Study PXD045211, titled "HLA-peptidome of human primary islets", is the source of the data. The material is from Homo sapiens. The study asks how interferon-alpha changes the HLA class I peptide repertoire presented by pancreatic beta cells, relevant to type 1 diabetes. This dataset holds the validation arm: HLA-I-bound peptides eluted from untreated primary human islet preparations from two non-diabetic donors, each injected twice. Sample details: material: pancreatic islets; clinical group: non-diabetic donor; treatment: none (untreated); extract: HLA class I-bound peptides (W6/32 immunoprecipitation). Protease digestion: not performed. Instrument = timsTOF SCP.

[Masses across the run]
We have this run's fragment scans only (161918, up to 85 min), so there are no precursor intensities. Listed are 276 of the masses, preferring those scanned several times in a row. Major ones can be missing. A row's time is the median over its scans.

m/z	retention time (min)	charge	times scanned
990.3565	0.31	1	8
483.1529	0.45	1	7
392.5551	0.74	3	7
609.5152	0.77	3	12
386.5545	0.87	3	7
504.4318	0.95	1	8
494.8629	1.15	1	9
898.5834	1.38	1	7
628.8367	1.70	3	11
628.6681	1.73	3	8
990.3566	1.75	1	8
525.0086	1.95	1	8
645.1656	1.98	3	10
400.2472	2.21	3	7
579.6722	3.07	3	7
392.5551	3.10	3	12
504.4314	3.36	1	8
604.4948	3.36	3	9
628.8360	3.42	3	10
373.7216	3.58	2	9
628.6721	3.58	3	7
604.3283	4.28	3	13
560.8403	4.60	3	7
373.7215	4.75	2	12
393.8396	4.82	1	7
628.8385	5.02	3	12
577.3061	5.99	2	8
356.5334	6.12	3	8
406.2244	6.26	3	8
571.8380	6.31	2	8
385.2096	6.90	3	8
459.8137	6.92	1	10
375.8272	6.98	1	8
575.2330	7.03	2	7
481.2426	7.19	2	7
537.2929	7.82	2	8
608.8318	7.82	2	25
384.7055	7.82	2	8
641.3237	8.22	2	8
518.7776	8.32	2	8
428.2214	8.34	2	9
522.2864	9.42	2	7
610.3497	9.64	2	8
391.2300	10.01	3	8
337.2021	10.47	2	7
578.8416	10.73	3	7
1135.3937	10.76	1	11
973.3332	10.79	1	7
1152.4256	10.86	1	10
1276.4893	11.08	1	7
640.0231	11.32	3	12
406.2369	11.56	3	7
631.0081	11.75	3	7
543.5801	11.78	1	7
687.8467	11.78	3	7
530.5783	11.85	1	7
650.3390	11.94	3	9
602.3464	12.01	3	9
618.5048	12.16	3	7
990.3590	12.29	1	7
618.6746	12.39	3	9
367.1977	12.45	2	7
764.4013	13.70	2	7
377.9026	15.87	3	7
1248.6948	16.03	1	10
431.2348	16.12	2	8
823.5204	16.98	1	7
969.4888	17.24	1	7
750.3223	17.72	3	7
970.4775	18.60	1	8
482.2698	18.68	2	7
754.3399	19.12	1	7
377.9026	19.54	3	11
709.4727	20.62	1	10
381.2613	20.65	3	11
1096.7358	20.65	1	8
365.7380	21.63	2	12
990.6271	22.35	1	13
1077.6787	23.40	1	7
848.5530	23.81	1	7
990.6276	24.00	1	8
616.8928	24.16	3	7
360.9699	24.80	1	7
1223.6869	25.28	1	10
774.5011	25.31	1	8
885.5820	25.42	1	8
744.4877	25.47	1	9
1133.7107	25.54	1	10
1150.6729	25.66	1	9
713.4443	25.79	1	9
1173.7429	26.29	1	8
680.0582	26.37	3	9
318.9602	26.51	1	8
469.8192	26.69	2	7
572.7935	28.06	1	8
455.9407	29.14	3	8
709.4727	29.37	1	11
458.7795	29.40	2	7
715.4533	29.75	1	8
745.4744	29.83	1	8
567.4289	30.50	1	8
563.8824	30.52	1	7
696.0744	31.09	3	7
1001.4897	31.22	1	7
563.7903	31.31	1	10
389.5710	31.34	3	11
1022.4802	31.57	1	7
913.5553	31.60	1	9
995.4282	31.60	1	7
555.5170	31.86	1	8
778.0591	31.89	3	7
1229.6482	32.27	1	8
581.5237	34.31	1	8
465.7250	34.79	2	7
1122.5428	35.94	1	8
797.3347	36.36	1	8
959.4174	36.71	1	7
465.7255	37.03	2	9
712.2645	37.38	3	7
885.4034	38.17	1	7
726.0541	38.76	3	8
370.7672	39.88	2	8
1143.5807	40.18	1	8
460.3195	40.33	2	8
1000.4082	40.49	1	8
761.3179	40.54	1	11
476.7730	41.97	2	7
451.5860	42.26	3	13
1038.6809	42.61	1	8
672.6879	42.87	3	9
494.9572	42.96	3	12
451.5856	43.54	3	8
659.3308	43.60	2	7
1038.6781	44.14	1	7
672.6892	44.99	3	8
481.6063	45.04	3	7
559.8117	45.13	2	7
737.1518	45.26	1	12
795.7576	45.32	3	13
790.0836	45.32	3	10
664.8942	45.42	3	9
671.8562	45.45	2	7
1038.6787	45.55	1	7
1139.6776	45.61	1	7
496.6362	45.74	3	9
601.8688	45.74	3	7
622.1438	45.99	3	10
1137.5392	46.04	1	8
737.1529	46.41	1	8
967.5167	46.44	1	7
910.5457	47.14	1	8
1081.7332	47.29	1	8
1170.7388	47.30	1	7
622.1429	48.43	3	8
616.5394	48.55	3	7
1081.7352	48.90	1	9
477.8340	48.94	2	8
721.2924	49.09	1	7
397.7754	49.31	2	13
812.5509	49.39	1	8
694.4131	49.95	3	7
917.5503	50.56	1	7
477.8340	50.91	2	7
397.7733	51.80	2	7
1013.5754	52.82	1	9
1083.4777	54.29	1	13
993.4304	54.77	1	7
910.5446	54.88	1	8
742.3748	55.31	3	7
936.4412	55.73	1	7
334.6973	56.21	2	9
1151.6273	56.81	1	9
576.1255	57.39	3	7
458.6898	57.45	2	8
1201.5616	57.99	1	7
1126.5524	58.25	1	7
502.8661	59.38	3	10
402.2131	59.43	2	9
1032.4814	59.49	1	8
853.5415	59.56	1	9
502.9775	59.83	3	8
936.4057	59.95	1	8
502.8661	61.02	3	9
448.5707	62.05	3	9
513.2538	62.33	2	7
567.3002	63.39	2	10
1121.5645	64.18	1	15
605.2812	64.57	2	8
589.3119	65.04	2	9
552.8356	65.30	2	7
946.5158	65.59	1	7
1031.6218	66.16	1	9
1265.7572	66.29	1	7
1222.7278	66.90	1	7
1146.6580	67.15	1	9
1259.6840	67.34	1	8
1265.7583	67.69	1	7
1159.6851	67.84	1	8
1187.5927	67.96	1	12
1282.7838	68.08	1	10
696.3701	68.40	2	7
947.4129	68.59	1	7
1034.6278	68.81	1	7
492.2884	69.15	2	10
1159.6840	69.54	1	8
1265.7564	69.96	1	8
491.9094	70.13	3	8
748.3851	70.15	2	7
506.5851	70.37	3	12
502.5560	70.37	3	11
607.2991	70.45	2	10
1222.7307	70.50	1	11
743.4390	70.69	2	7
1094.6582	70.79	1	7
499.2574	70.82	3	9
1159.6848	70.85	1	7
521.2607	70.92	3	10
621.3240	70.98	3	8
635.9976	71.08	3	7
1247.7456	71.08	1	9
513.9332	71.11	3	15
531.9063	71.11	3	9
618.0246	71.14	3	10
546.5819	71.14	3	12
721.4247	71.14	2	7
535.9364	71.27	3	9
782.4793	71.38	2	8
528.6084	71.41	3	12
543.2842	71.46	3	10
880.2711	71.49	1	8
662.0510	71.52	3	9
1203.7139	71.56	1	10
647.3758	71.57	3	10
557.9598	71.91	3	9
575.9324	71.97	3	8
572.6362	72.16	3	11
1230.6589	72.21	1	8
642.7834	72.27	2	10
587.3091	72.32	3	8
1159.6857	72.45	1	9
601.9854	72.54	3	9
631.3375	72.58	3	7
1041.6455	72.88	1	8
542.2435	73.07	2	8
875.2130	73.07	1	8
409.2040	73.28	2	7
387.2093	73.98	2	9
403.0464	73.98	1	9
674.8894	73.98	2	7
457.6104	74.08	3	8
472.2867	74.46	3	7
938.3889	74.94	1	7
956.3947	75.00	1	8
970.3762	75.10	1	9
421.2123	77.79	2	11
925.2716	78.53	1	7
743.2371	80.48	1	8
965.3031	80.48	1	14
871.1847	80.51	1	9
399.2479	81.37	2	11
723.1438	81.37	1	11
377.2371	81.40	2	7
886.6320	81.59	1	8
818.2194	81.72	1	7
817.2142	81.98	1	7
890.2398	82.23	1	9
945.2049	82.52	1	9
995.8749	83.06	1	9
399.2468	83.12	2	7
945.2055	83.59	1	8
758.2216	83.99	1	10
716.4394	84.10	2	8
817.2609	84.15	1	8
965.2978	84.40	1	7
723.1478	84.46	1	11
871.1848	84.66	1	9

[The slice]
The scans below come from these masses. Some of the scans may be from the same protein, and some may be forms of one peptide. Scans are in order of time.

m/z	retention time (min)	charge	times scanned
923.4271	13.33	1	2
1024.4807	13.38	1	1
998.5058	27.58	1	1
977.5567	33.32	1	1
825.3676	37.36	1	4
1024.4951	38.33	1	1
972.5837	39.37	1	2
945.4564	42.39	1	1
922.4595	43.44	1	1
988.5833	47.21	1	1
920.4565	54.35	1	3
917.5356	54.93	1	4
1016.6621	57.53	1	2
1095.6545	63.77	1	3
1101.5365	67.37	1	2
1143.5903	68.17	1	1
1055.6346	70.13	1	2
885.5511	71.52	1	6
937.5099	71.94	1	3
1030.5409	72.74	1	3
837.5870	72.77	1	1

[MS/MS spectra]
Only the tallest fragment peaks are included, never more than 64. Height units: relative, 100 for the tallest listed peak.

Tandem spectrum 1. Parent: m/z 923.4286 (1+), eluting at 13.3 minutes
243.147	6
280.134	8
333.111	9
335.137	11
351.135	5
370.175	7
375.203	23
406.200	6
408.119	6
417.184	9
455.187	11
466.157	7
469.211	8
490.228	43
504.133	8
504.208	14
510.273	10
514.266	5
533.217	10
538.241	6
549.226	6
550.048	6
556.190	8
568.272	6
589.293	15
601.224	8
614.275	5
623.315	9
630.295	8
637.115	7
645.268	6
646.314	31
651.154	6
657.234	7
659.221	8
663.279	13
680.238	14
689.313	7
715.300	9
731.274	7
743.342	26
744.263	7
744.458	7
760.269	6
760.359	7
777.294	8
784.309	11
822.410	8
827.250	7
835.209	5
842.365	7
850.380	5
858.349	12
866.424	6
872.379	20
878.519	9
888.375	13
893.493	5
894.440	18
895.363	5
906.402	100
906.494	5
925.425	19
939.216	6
Fragment annotation:
375.203	y3 +NNK
490.228	y4 +D
589.293	y5 +V
646.314	y6 +G
760.359	y7 +N
335.137	b3 +YNG
549.226	b5 +VD
663.279	b6 +N
777.294	b7 +N
243.147	y2-H2O
743.342	y7-NH3
417.184	b4-NH3
645.268	b6-H2O
760.269	b7-NH3
906.402	p-NH3
Top hit: YNGVDNNK, confident

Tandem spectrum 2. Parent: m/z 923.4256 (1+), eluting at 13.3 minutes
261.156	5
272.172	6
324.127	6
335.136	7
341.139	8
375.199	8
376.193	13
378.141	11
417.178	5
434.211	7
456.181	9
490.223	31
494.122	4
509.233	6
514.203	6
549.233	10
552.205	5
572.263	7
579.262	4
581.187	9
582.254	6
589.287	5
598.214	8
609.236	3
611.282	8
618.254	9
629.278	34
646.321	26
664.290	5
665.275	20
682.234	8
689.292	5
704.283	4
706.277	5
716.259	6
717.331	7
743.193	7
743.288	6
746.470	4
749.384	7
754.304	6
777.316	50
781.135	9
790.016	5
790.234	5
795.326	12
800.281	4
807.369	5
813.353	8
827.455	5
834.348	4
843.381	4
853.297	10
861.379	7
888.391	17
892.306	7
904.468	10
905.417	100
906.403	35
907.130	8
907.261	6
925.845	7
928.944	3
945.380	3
The same precursor as scan 1 and at about the same time. Shared peaks include scan 1's b3, b5, y3, y4, y5 and y6.
Fragment annotation:
261.156	y2 +NK
375.199	y3 +N
490.223	y4 +D
589.287	y5 +V
646.321	y6 +G
335.136	b3 +YNG
434.211	b4 +V
549.233	b5 +D
777.316	b7 +NN
572.263	y5-NH3
629.278	y6-NH3
417.178	b4-NH3
905.417	p-H2O
906.403	p-NH3
Top hit: YNGVDNNK, confident

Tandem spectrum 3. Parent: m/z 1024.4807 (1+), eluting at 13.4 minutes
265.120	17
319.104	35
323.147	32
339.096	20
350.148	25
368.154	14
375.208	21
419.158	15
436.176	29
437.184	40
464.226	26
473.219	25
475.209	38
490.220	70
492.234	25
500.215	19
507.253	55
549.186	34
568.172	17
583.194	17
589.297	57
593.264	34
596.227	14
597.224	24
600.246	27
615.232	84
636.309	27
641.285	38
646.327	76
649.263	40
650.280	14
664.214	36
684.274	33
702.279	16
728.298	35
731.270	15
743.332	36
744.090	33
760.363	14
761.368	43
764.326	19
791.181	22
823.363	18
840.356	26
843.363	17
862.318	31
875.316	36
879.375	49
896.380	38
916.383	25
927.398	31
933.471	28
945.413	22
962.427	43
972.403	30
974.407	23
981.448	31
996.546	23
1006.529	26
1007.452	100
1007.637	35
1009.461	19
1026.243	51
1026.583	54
Against scan 1, this peptide measures about 101.05 Da heavier. Shared peaks include that scan's y3, y4, y5, y6 and y7. Shifted by that mass: scan 1's b5 to 650.280 (b6 here), b6 to 764.326 (b7 here).
Fragment annotation:
375.208	y3 +NNK
490.220	y4 +D
589.297	y5 +V
646.327	y6 +G
760.363	y7 +N
265.120	b2 +TY
650.280	b6
764.326	b7 +N
743.332	y7-NH3
419.158	b4-NH3
1007.452	p-NH3
Top hit: TYNGVDNNK, confident

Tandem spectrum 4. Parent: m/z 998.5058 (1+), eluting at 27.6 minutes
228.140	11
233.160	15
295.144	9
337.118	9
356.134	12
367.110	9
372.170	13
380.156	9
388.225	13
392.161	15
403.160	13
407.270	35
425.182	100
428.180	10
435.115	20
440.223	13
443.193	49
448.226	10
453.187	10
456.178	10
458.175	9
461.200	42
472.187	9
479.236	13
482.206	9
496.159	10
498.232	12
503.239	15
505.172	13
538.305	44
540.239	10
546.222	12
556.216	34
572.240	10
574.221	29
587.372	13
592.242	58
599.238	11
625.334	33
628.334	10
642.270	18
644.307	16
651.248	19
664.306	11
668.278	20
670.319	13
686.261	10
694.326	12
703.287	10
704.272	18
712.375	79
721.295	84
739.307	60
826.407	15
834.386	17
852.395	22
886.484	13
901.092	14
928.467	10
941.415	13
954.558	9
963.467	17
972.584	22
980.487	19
Fragment annotation:
407.270	y3 +FLK
538.305	y4 +M
625.334	y5 +S
712.375	y6 +S
826.407	y7 +N
461.200	b5
592.242	b6 +M
739.307	b7 +F
852.395	b8 +L
443.193	b5-H2O
574.221	b6-H2O
721.295	b7-H2O
834.386	b8-H2O
980.487	p-H2O
453.187	int SSMF
479.236	int SMFL
Top hit: ATNSSMFLK, confident

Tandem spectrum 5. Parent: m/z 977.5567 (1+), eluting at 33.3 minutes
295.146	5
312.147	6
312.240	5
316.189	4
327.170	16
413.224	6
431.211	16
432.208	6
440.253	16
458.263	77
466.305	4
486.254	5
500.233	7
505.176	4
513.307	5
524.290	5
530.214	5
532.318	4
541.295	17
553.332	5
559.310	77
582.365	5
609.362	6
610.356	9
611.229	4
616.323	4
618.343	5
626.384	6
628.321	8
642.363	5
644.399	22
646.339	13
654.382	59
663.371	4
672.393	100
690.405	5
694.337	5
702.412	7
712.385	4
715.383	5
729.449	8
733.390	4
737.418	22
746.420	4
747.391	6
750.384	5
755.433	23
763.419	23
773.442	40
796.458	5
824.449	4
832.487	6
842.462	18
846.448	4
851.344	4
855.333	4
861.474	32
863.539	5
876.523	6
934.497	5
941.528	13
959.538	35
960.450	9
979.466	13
Fragment annotation:
763.419	y7
458.263	b4
559.310	b5 +T
672.393	b6 +I
773.442	b7 +T
440.253	b4-H2O
541.295	b5-H2O
654.382	b6-H2O
755.433	b7-H2O
842.462	b8-H2O
644.399	a6
959.538	p-H2O
316.189	int TIT
431.211	int DTIT
432.208	int DTIT isotope
Top hit: TLKDTITSV, confident

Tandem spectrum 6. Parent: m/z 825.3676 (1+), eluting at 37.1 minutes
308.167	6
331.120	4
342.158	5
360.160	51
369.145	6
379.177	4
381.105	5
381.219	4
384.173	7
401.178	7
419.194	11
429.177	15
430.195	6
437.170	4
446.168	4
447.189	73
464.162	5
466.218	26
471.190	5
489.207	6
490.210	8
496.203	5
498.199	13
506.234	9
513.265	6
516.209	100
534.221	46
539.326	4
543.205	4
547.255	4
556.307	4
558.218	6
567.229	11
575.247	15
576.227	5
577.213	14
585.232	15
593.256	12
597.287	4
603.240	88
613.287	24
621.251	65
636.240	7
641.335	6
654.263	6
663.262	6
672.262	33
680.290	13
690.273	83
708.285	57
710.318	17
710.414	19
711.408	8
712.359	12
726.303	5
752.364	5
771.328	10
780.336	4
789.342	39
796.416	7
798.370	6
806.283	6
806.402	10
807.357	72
Fragment annotation:
379.177	y4
466.218	y5 +S
613.287	y6 +F
360.160	b3 +DPF
447.189	b4 +S
534.221	b5 +S
621.251	b6 +S
708.285	b7 +S
429.177	b4-H2O
516.209	b5-H2O
603.240	b6-H2O
690.273	b7-H2O
419.194	a4
506.234	a5
593.256	a6
680.290	a7
807.357	p-H2O
Top hit: DPFSSSSV, confident

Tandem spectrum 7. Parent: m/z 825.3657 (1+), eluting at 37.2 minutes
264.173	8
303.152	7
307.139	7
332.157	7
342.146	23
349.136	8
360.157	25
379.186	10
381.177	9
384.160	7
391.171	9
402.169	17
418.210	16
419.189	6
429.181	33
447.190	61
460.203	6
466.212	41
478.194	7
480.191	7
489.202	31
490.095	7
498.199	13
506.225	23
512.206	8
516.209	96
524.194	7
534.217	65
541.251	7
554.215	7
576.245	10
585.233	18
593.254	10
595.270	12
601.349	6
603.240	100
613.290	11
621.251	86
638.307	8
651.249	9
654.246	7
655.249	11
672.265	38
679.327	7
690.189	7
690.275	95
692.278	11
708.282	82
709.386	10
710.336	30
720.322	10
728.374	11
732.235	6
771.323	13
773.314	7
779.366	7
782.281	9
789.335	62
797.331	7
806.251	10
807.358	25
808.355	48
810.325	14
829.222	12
The same precursor as scan 6 and at about the same time. Recurring here: that scan's b3, b4, b5, b6, b7, y4, y5 and y6.
Fragment annotation:
379.186	y4
466.212	y5 +S
613.290	y6 +F
710.336	y7 +P
360.157	b3 +DPF
447.190	b4 +S
534.217	b5 +S
621.251	b6 +S
708.282	b7 +S
595.270	y6-H2O
429.181	b4-H2O
516.209	b5-H2O
603.240	b6-H2O
690.275	b7-H2O
332.157	a3
419.189	a4
506.225	a5
593.254	a6
807.358	p-H2O
808.355	p-NH3
349.136	int SSSS
Top hit: DPFSSSSV, confident

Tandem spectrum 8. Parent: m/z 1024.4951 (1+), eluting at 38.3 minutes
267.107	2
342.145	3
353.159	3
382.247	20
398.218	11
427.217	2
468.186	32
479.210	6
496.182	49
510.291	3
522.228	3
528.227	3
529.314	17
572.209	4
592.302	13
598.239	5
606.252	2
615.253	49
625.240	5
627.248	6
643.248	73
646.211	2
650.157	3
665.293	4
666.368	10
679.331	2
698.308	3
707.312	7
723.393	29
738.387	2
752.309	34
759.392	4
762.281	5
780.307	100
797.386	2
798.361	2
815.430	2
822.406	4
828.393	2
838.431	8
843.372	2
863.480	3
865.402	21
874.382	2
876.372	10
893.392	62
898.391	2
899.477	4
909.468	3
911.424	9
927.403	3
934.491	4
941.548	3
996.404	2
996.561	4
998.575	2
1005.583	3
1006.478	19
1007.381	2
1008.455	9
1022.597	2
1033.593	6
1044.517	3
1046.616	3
Fragment annotation:
382.247	y3 +HLI
529.314	y4 +F
666.368	y5 +H
723.393	y6 +G
838.431	y7 +D
909.468	y8 +A
496.182	b5
643.248	b6 +F
780.307	b7 +H
893.392	b8 +L
625.240	b6-H2O
762.281	b7-H2O
468.186	a5
615.253	a6
752.309	a7
865.402	a8
1006.478	p-H2O
398.218	int FHL
479.210	int GHFH
Top hit: DADGHFHLI, confident

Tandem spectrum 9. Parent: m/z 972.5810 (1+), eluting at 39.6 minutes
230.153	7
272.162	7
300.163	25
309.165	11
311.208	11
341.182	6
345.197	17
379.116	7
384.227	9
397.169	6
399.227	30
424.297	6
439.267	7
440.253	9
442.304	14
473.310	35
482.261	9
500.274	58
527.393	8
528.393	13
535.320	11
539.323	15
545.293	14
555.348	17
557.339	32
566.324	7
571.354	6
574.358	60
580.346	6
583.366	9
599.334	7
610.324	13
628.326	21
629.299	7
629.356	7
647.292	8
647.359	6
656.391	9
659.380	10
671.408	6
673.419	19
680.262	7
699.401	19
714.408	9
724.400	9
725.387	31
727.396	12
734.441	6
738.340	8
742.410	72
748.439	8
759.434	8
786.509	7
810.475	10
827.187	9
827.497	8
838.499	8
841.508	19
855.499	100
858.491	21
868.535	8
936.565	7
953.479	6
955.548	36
Fragment annotation:
473.310	y4
574.358	y5 +T
673.419	y6 +V
786.509	y7 +L
300.163	b3 +DAL
399.227	b4 +V
500.274	b5 +T
742.410	b7 +KN
855.499	b8 +L
557.339	y5-NH3
656.391	y6-NH3
482.261	b5-H2O
724.400	b7-H2O
725.387	b7-NH3
272.162	a3
714.408	a7
827.497	a8
955.548	p-NH3
230.153	int TK
442.304	int LVTK
Top hit: DALVTKNLV, fairly confident

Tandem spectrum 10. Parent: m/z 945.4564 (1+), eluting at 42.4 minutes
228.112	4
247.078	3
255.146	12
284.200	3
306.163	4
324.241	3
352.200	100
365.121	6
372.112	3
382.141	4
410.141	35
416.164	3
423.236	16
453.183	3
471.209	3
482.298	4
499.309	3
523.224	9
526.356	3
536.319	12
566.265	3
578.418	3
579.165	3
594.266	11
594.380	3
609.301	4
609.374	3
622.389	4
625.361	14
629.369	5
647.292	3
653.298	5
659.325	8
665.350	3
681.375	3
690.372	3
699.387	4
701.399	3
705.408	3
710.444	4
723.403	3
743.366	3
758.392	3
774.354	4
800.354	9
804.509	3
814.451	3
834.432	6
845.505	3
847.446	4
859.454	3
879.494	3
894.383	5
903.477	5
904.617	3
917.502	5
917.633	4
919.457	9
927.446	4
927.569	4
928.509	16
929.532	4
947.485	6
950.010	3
Fragment annotation:
255.146	y2 +HV
352.200	y3 +P
423.236	y4 +A
536.319	y5 +L
699.387	y6 +Y
247.078	b2 +DM
410.141	b3 +Y
523.224	b4 +L
594.266	b5 +A
382.141	a3
566.265	a5
927.446	p-H2O
306.163	int APH
Top hit: DMYLAPHV, confident

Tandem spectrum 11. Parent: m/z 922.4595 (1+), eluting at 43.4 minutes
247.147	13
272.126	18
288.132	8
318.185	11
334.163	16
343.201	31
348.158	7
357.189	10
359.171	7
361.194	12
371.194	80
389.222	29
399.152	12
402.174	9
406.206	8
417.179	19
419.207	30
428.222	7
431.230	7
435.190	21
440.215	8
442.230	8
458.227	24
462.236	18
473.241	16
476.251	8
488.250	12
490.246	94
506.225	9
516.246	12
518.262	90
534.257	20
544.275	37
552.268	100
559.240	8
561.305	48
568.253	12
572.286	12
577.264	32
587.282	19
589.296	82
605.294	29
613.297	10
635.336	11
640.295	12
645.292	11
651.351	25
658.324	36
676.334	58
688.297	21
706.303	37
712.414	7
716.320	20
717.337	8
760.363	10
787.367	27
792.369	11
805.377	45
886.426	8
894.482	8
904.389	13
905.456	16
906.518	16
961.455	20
Fragment annotation:
334.163	y3 +SEV
552.268	y5 +FA
272.126	b3 +AEA
371.194	b4 +V
518.262	b5 +F
589.296	b6 +A
676.334	b7 +S
805.377	b8 +E
534.257	y5-H2O
658.324	b7-H2O
787.367	b8-H2O
343.201	a4
561.305	a6
247.147	int VF
318.185	int AVF
389.222	int AVFA
435.190	int FASE
Top hit: AEAVFASEV, confident

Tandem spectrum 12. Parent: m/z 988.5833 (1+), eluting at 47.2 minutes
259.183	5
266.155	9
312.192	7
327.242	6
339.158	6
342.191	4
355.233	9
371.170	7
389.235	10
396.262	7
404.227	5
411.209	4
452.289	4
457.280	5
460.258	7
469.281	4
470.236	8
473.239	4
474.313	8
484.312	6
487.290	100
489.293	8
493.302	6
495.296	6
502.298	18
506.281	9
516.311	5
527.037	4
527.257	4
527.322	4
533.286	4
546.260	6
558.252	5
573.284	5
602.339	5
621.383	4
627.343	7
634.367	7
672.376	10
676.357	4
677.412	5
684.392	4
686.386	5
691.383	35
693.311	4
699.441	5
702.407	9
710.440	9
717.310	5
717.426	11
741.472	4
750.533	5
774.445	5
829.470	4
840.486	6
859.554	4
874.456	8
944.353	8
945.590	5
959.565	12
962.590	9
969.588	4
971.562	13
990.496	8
Fragment annotation:
487.290	y5
634.367	y6 +F
691.383	y7 +G
355.233	b4
502.298	b5 +F
686.386	b7 +PS
469.281	y5-H2O
327.242	a4
474.313	a5
971.562	p-NH3
Top hit: ALIGFPSVGK, fairly confident

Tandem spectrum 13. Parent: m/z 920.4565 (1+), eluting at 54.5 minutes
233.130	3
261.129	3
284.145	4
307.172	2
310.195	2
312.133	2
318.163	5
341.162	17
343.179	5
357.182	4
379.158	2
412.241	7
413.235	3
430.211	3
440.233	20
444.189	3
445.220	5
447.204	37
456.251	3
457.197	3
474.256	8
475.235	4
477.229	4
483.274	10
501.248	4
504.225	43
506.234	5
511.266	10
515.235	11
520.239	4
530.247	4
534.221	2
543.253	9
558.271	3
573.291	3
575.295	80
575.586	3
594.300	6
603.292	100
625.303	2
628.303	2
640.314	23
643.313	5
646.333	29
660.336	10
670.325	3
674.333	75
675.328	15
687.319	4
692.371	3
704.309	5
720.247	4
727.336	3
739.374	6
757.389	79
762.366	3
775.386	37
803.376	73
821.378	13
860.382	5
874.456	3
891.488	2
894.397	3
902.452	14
Fragment annotation:
318.163	y3 +AEV
474.256	y5 +GV
660.336	y6 +W
757.389	y7 +P
447.204	b3 +YPW
504.225	b4 +G
603.292	b5 +V
674.333	b6 +A
803.376	b7 +E
456.251	y5-H2O
739.374	y7-H2O
233.130	a2
575.295	a5
646.333	a6
775.386	a7
902.452	p-H2O
284.145	int PW
341.162	int PWG
343.179	int WGV
357.182	int GVAE
440.233	int PWGV
511.266	int PWGVA
640.314	int PWGVAE
675.328	b6 isotope
Top hit: YPWGVAEV, confident

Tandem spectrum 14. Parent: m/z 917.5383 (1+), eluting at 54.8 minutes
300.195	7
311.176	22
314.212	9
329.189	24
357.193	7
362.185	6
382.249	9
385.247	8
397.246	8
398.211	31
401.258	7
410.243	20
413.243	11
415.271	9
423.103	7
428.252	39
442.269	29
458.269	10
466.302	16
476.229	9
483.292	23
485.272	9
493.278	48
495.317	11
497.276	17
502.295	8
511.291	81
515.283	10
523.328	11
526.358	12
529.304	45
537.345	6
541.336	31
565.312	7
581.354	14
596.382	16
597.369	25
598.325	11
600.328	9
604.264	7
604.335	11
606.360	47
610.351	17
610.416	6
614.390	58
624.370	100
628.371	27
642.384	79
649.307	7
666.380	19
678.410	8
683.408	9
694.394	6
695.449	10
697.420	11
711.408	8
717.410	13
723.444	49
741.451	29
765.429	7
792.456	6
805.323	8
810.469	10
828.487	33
Fragment annotation:
604.335	y7
717.410	y8 +L
314.212	b3 +SLL
428.252	b5 +GG
529.304	b6 +T
642.384	b7 +L
741.451	b8 +V
828.487	b9 +S
410.243	b5-H2O
511.291	b6-H2O
624.370	b7-H2O
723.444	b8-H2O
810.469	b9-H2O
614.390	a7
300.195	int LVS
329.189	int LGGT
Top hit: SLLGGTLVSA, confident

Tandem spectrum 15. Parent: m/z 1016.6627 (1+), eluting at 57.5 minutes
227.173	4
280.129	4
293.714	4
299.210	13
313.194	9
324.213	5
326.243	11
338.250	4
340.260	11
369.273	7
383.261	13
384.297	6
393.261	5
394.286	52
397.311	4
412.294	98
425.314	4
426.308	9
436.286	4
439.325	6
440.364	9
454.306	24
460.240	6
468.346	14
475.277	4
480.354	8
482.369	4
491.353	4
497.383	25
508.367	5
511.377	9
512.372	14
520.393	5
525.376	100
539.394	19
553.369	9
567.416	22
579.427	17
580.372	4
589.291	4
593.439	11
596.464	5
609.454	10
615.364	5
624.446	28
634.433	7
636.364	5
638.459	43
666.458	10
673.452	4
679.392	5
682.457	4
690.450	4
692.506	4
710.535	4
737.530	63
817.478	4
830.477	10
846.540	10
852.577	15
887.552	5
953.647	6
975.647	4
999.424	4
Fragment annotation:
280.129	y2 +NF
846.540	y7
299.210	b3 +VAK
412.294	b4 +L
525.376	b5 +I
638.459	b6 +L
737.530	b7 +V
394.286	b4-H2O
384.297	a4
497.383	a5
227.173	int LI
326.243	int ILV
340.260	int LIL
426.308	int AKLI
439.325	int LILV
Top hit: VAKLILVNF, confident

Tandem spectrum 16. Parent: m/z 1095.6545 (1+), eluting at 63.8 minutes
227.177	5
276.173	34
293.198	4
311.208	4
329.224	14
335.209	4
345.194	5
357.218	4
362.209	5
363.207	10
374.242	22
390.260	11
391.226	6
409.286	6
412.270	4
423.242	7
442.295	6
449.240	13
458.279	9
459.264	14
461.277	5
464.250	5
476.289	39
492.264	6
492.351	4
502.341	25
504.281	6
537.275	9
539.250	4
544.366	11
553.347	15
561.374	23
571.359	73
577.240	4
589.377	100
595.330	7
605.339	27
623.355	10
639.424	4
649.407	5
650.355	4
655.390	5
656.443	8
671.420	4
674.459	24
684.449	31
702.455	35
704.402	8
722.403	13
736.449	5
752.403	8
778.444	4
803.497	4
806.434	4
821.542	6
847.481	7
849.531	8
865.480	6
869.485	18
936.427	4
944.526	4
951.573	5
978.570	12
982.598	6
Fragment annotation:
722.403	y6
869.485	y7 +F
227.177	b2 +IL
374.242	b3 +F
502.341	b4 +K
589.377	b5 +S
702.455	b6 +I
849.531	b7 +F
978.570	b8 +E
704.402	y6-H2O
571.359	b5-H2O
684.449	b6-H2O
561.374	a5
674.459	a6
821.542	a7
276.173	int FK
311.208	int KSI-H2O
329.224	int KSI
345.194	int FKS-H2O
363.207	int FKS
476.289	int LFKS
Top hit: ILFKSIFEV, confident

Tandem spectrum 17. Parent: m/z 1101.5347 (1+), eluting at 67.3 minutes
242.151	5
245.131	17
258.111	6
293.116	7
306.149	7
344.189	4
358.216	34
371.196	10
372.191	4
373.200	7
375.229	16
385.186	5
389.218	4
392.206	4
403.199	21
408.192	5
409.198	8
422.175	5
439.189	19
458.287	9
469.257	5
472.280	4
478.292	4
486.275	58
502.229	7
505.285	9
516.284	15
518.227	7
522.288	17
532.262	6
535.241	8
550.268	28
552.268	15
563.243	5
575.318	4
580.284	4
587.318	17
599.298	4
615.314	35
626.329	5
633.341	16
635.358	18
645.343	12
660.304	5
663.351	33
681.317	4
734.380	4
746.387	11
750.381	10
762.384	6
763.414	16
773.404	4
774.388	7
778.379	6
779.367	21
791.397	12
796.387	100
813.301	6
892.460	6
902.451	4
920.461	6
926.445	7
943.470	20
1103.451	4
Fragment annotation:
439.189	y3 +QEY
552.268	y4 +L
796.387	y6 +PF
943.470	y7 +F
306.149	b3 +SAF
403.199	b4 +P
550.268	b5 +F
663.351	b6 +L
791.397	b7 +Q
920.461	b8 +E
293.116	y2-H2O
535.241	y4-NH3
681.317	y5-H2O
778.379	y6-H2O
779.367	y6-NH3
926.445	y7-NH3
385.186	b4-H2O
532.262	b5-H2O
645.343	b6-H2O
773.404	b7-H2O
774.388	b7-NH3
902.451	b8-H2O
635.358	a6
763.414	a7
892.460	a8
242.151	int LQ
245.131	int FP
258.111	int QE
358.216	int PFL
371.196	int LQE
389.218	int FLQ
486.275	int PFLQ
505.285	int FPFL
615.314	int PFLQE
Top hit: SAFPFLQEY, confident

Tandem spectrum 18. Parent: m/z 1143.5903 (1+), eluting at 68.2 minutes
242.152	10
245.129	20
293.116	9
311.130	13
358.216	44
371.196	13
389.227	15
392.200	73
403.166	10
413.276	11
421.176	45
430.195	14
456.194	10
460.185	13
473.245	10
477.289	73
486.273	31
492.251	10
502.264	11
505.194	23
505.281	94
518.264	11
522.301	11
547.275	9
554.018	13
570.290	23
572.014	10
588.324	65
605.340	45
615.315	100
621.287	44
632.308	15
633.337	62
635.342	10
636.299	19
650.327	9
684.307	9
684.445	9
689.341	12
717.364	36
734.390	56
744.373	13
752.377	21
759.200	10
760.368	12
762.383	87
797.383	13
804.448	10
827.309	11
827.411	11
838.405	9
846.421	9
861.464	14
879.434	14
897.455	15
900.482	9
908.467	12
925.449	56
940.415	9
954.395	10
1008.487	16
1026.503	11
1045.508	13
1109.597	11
Fragment annotation:
752.377	y6
245.129	b2 +FP
392.200	b3 +F
505.281	b4 +L
633.337	b5 +Q
762.383	b6 +E
925.449	b7 +Y
1026.503	b8 +T
621.287	y5-H2O
734.390	y6-H2O
615.315	b5-H2O
744.373	b6-H2O
1008.487	b8-H2O
477.289	a4
605.340	a5
897.455	a7
242.152	int LQ
293.116	int EY
358.216	int PFL
371.196	int LQE
403.166	int QEY-H2O
421.176	int QEY
486.273	int PFLQ
518.264	int FLQE
Top hit: FPFLQEYTV, confident

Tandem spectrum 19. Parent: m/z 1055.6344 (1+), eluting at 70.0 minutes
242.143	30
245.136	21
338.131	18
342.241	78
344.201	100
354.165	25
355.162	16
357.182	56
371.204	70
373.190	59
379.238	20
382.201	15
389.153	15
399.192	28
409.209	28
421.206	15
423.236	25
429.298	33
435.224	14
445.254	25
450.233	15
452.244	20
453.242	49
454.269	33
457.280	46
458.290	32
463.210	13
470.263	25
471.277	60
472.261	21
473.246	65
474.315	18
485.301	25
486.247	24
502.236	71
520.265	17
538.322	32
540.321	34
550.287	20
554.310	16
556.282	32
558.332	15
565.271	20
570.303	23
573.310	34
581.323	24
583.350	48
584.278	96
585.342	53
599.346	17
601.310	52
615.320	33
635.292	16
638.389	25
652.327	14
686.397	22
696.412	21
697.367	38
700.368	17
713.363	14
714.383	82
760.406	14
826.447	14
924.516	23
Fragment annotation:
342.241	y3 +PLL
471.277	y4 +E
599.346	y5 +Q
344.201	b3 +VLM
457.280	b4 +L
585.342	b5 +Q
714.383	b6 +E
924.516	b8 +PL
581.323	y5-H2O
826.447	y7-NH3
697.367	b6-NH3
686.397	a6
355.162	int QEP
373.190	int MLQ
502.236	int MLQE
Top hit: VLMLQEPLL, confident

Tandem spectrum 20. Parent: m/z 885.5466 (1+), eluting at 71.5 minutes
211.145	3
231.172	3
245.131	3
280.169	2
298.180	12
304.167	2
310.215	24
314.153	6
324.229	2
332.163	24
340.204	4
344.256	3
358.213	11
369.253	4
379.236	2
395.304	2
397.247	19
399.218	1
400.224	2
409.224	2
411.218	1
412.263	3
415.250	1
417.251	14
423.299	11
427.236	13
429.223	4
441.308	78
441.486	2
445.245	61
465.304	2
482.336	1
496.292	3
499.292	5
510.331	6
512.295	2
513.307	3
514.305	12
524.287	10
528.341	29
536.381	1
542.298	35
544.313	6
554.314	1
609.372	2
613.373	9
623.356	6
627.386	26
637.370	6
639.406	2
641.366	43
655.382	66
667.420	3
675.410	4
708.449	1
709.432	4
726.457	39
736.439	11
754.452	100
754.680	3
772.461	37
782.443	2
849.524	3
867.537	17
Fragment annotation:
231.172	y2 +VI
344.256	y3 +L
441.308	y4 +P
528.341	y5 +S
675.410	y6 +F
772.461	y7 +P
211.145	b2 +LP
358.213	b3 +F
445.245	b4 +S
542.298	b5 +P
655.382	b6 +L
754.452	b7 +V
423.299	y4-H2O
510.331	y5-H2O
427.236	b4-H2O
524.287	b5-H2O
637.370	b6-H2O
736.439	b7-H2O
417.251	a4
514.305	a5
627.386	a6
726.457	a7
867.537	p-H2O
245.131	int PF
280.169	int SPL-H2O
298.180	int SPL
310.215	int PLV
314.153	int PFS-H2O
332.163	int PFS
397.247	int SPLV
641.366	int PFSPLV
Top hit: LPFSPLVI, confident

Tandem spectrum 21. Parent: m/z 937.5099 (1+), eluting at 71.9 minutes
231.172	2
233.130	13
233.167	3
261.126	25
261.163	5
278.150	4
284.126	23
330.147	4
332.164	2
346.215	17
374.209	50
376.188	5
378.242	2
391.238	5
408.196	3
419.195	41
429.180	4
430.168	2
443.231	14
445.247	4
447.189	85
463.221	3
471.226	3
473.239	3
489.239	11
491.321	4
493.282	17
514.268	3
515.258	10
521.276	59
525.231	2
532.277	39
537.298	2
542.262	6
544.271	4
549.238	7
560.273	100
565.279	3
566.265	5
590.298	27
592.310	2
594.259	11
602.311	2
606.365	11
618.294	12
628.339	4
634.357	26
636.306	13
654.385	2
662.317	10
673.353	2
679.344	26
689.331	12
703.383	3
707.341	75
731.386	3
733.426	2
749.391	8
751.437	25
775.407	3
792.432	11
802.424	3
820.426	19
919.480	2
Fragment annotation:
231.172	y2 +IV
378.242	y3 +F
491.321	y4 +I
654.385	y5 +Y
751.437	y6 +P
284.126	b3 +DAP
447.189	b4 +Y
560.273	b5 +I
707.341	b6 +F
820.426	b7 +I
429.180	b4-H2O
542.262	b5-H2O
689.331	b6-H2O
802.424	b7-H2O
419.195	a4
532.277	a5
679.344	a6
792.432	a7
919.480	p-H2O
332.164	int APY
374.209	int PYI
445.247	int APYI
521.276	int PYIF
634.357	int PYIFI
Top hit: DAPYIFIV, confident

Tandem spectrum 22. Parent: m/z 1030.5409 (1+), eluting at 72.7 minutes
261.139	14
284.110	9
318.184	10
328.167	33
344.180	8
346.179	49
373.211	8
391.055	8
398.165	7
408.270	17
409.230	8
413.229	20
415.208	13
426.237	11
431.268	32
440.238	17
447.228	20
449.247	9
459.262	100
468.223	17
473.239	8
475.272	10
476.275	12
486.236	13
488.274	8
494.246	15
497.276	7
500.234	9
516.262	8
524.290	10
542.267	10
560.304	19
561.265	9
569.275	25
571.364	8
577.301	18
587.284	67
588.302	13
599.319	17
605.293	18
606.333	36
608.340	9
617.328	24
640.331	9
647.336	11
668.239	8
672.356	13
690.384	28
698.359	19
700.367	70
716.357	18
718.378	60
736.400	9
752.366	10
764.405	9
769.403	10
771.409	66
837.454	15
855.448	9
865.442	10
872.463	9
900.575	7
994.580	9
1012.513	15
Fragment annotation:
426.237	y3 +LFF
771.409	y6 +PTF
872.463	y7 +T
605.293	b6
718.378	b7 +L
865.442	b8 +F
587.284	b6-H2O
700.367	b7-H2O
577.301	a6
690.384	a7
837.454	a8
1012.513	p-H2O
328.167	int PTF-H2O
346.179	int PTF
447.228	int TPTF
459.262	int PTFL
606.333	int PTFLF
Top hit: SATPTFLFF, confident

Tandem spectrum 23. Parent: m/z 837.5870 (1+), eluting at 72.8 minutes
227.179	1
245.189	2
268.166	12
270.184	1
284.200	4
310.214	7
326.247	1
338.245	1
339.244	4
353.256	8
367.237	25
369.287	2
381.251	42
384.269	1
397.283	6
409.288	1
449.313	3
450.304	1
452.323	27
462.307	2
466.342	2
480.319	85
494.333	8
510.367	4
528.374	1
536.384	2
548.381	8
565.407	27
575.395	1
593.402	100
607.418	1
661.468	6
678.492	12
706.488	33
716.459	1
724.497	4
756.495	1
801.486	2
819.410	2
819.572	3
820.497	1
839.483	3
Fragment annotation:
245.189	y2 +LI
528.374	y5 +AVI
310.214	b3 +PVL
381.251	b4 +A
480.319	b5 +V
593.402	b6 +I
706.488	b7 +L
227.179	y2-H2O
462.307	b5-H2O
575.395	b6-H2O
353.256	a4
452.323	a5
565.407	a6
678.492	a7
819.572	p-H2O
284.200	int VLA
326.247	int VIL
397.283	int LAVI
Top hit: PVLAVILI, tentative; LPVGLLLL, doubtful; LVPVALII, doubtful; LPVAVLLI, doubtful

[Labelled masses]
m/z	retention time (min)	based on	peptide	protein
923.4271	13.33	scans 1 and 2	YNGVDNNK	SEPTIN7
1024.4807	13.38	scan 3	TYNGVDNNK	SEPTIN7
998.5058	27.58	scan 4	ATNSSMFLK	COG5
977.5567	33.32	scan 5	TLKDTITSV	COG5
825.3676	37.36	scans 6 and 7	DPFSSSSV	EPS15L1
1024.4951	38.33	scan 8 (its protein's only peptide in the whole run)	DADGHFHLI	PGM3 (rests on one peptide)
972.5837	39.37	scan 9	DALVTKNLV	FBL
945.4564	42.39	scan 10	DMYLAPHV	GPS1
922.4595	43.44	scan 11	AEAVFASEV	FBL (or a close relative)
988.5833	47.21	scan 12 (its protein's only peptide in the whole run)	ALIGFPSVGK	DRG2 (rests on one peptide)
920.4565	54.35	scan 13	YPWGVAEV	SEPTIN7
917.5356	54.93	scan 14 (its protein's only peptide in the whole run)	SLLGGTLVSA	SLC67A1 (rests on one peptide)
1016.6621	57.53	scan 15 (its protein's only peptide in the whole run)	VAKLILVNF	ARIH2 (rests on one peptide)
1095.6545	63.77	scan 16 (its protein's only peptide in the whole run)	ILFKSIFEV	GJA1 (rests on one peptide)
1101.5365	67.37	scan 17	SAFPFLQEY	GSTA4
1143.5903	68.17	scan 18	FPFLQEYTV	GSTA4
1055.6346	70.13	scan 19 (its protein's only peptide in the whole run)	VLMLQEPLL	RPN1 (rests on one peptide)
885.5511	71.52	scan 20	LPFSPLVI	ARID5A
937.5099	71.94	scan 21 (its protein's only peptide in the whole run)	DAPYIFIV	TMEM87A (rests on one peptide)
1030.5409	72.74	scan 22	SATPTFLFF	TXNL1
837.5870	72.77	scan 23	PVLAVILI (uncertain)	-

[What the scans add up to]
- Scans 1, 2, 3 and 13: 3 peptides of Septin-7 (SEPTIN7, Q16181). These scans cover residues 267-274 and 318-326 of its 437 residues.
- Scans 4 and 5: 2 peptides of Conserved oligomeric Golgi complex subunit 5 (COG5, Q9UP83). These scans cover residues 271-279 and 398-406 of its 860 residues.
- Scans 9 and 11: 2 peptides of rRNA 2'-O-methyltransferase fibrillarin (FBL, P22087). These scans cover residues 104-112 and 275-283 of its 321 residues. 1 of the peptides could also come from a close relative.
- Scans 17 and 18: 2 peptides of Glutathione S-transferase A4 (GSTA4, O15217). These scans cover residues 176-186 of its 222 residues.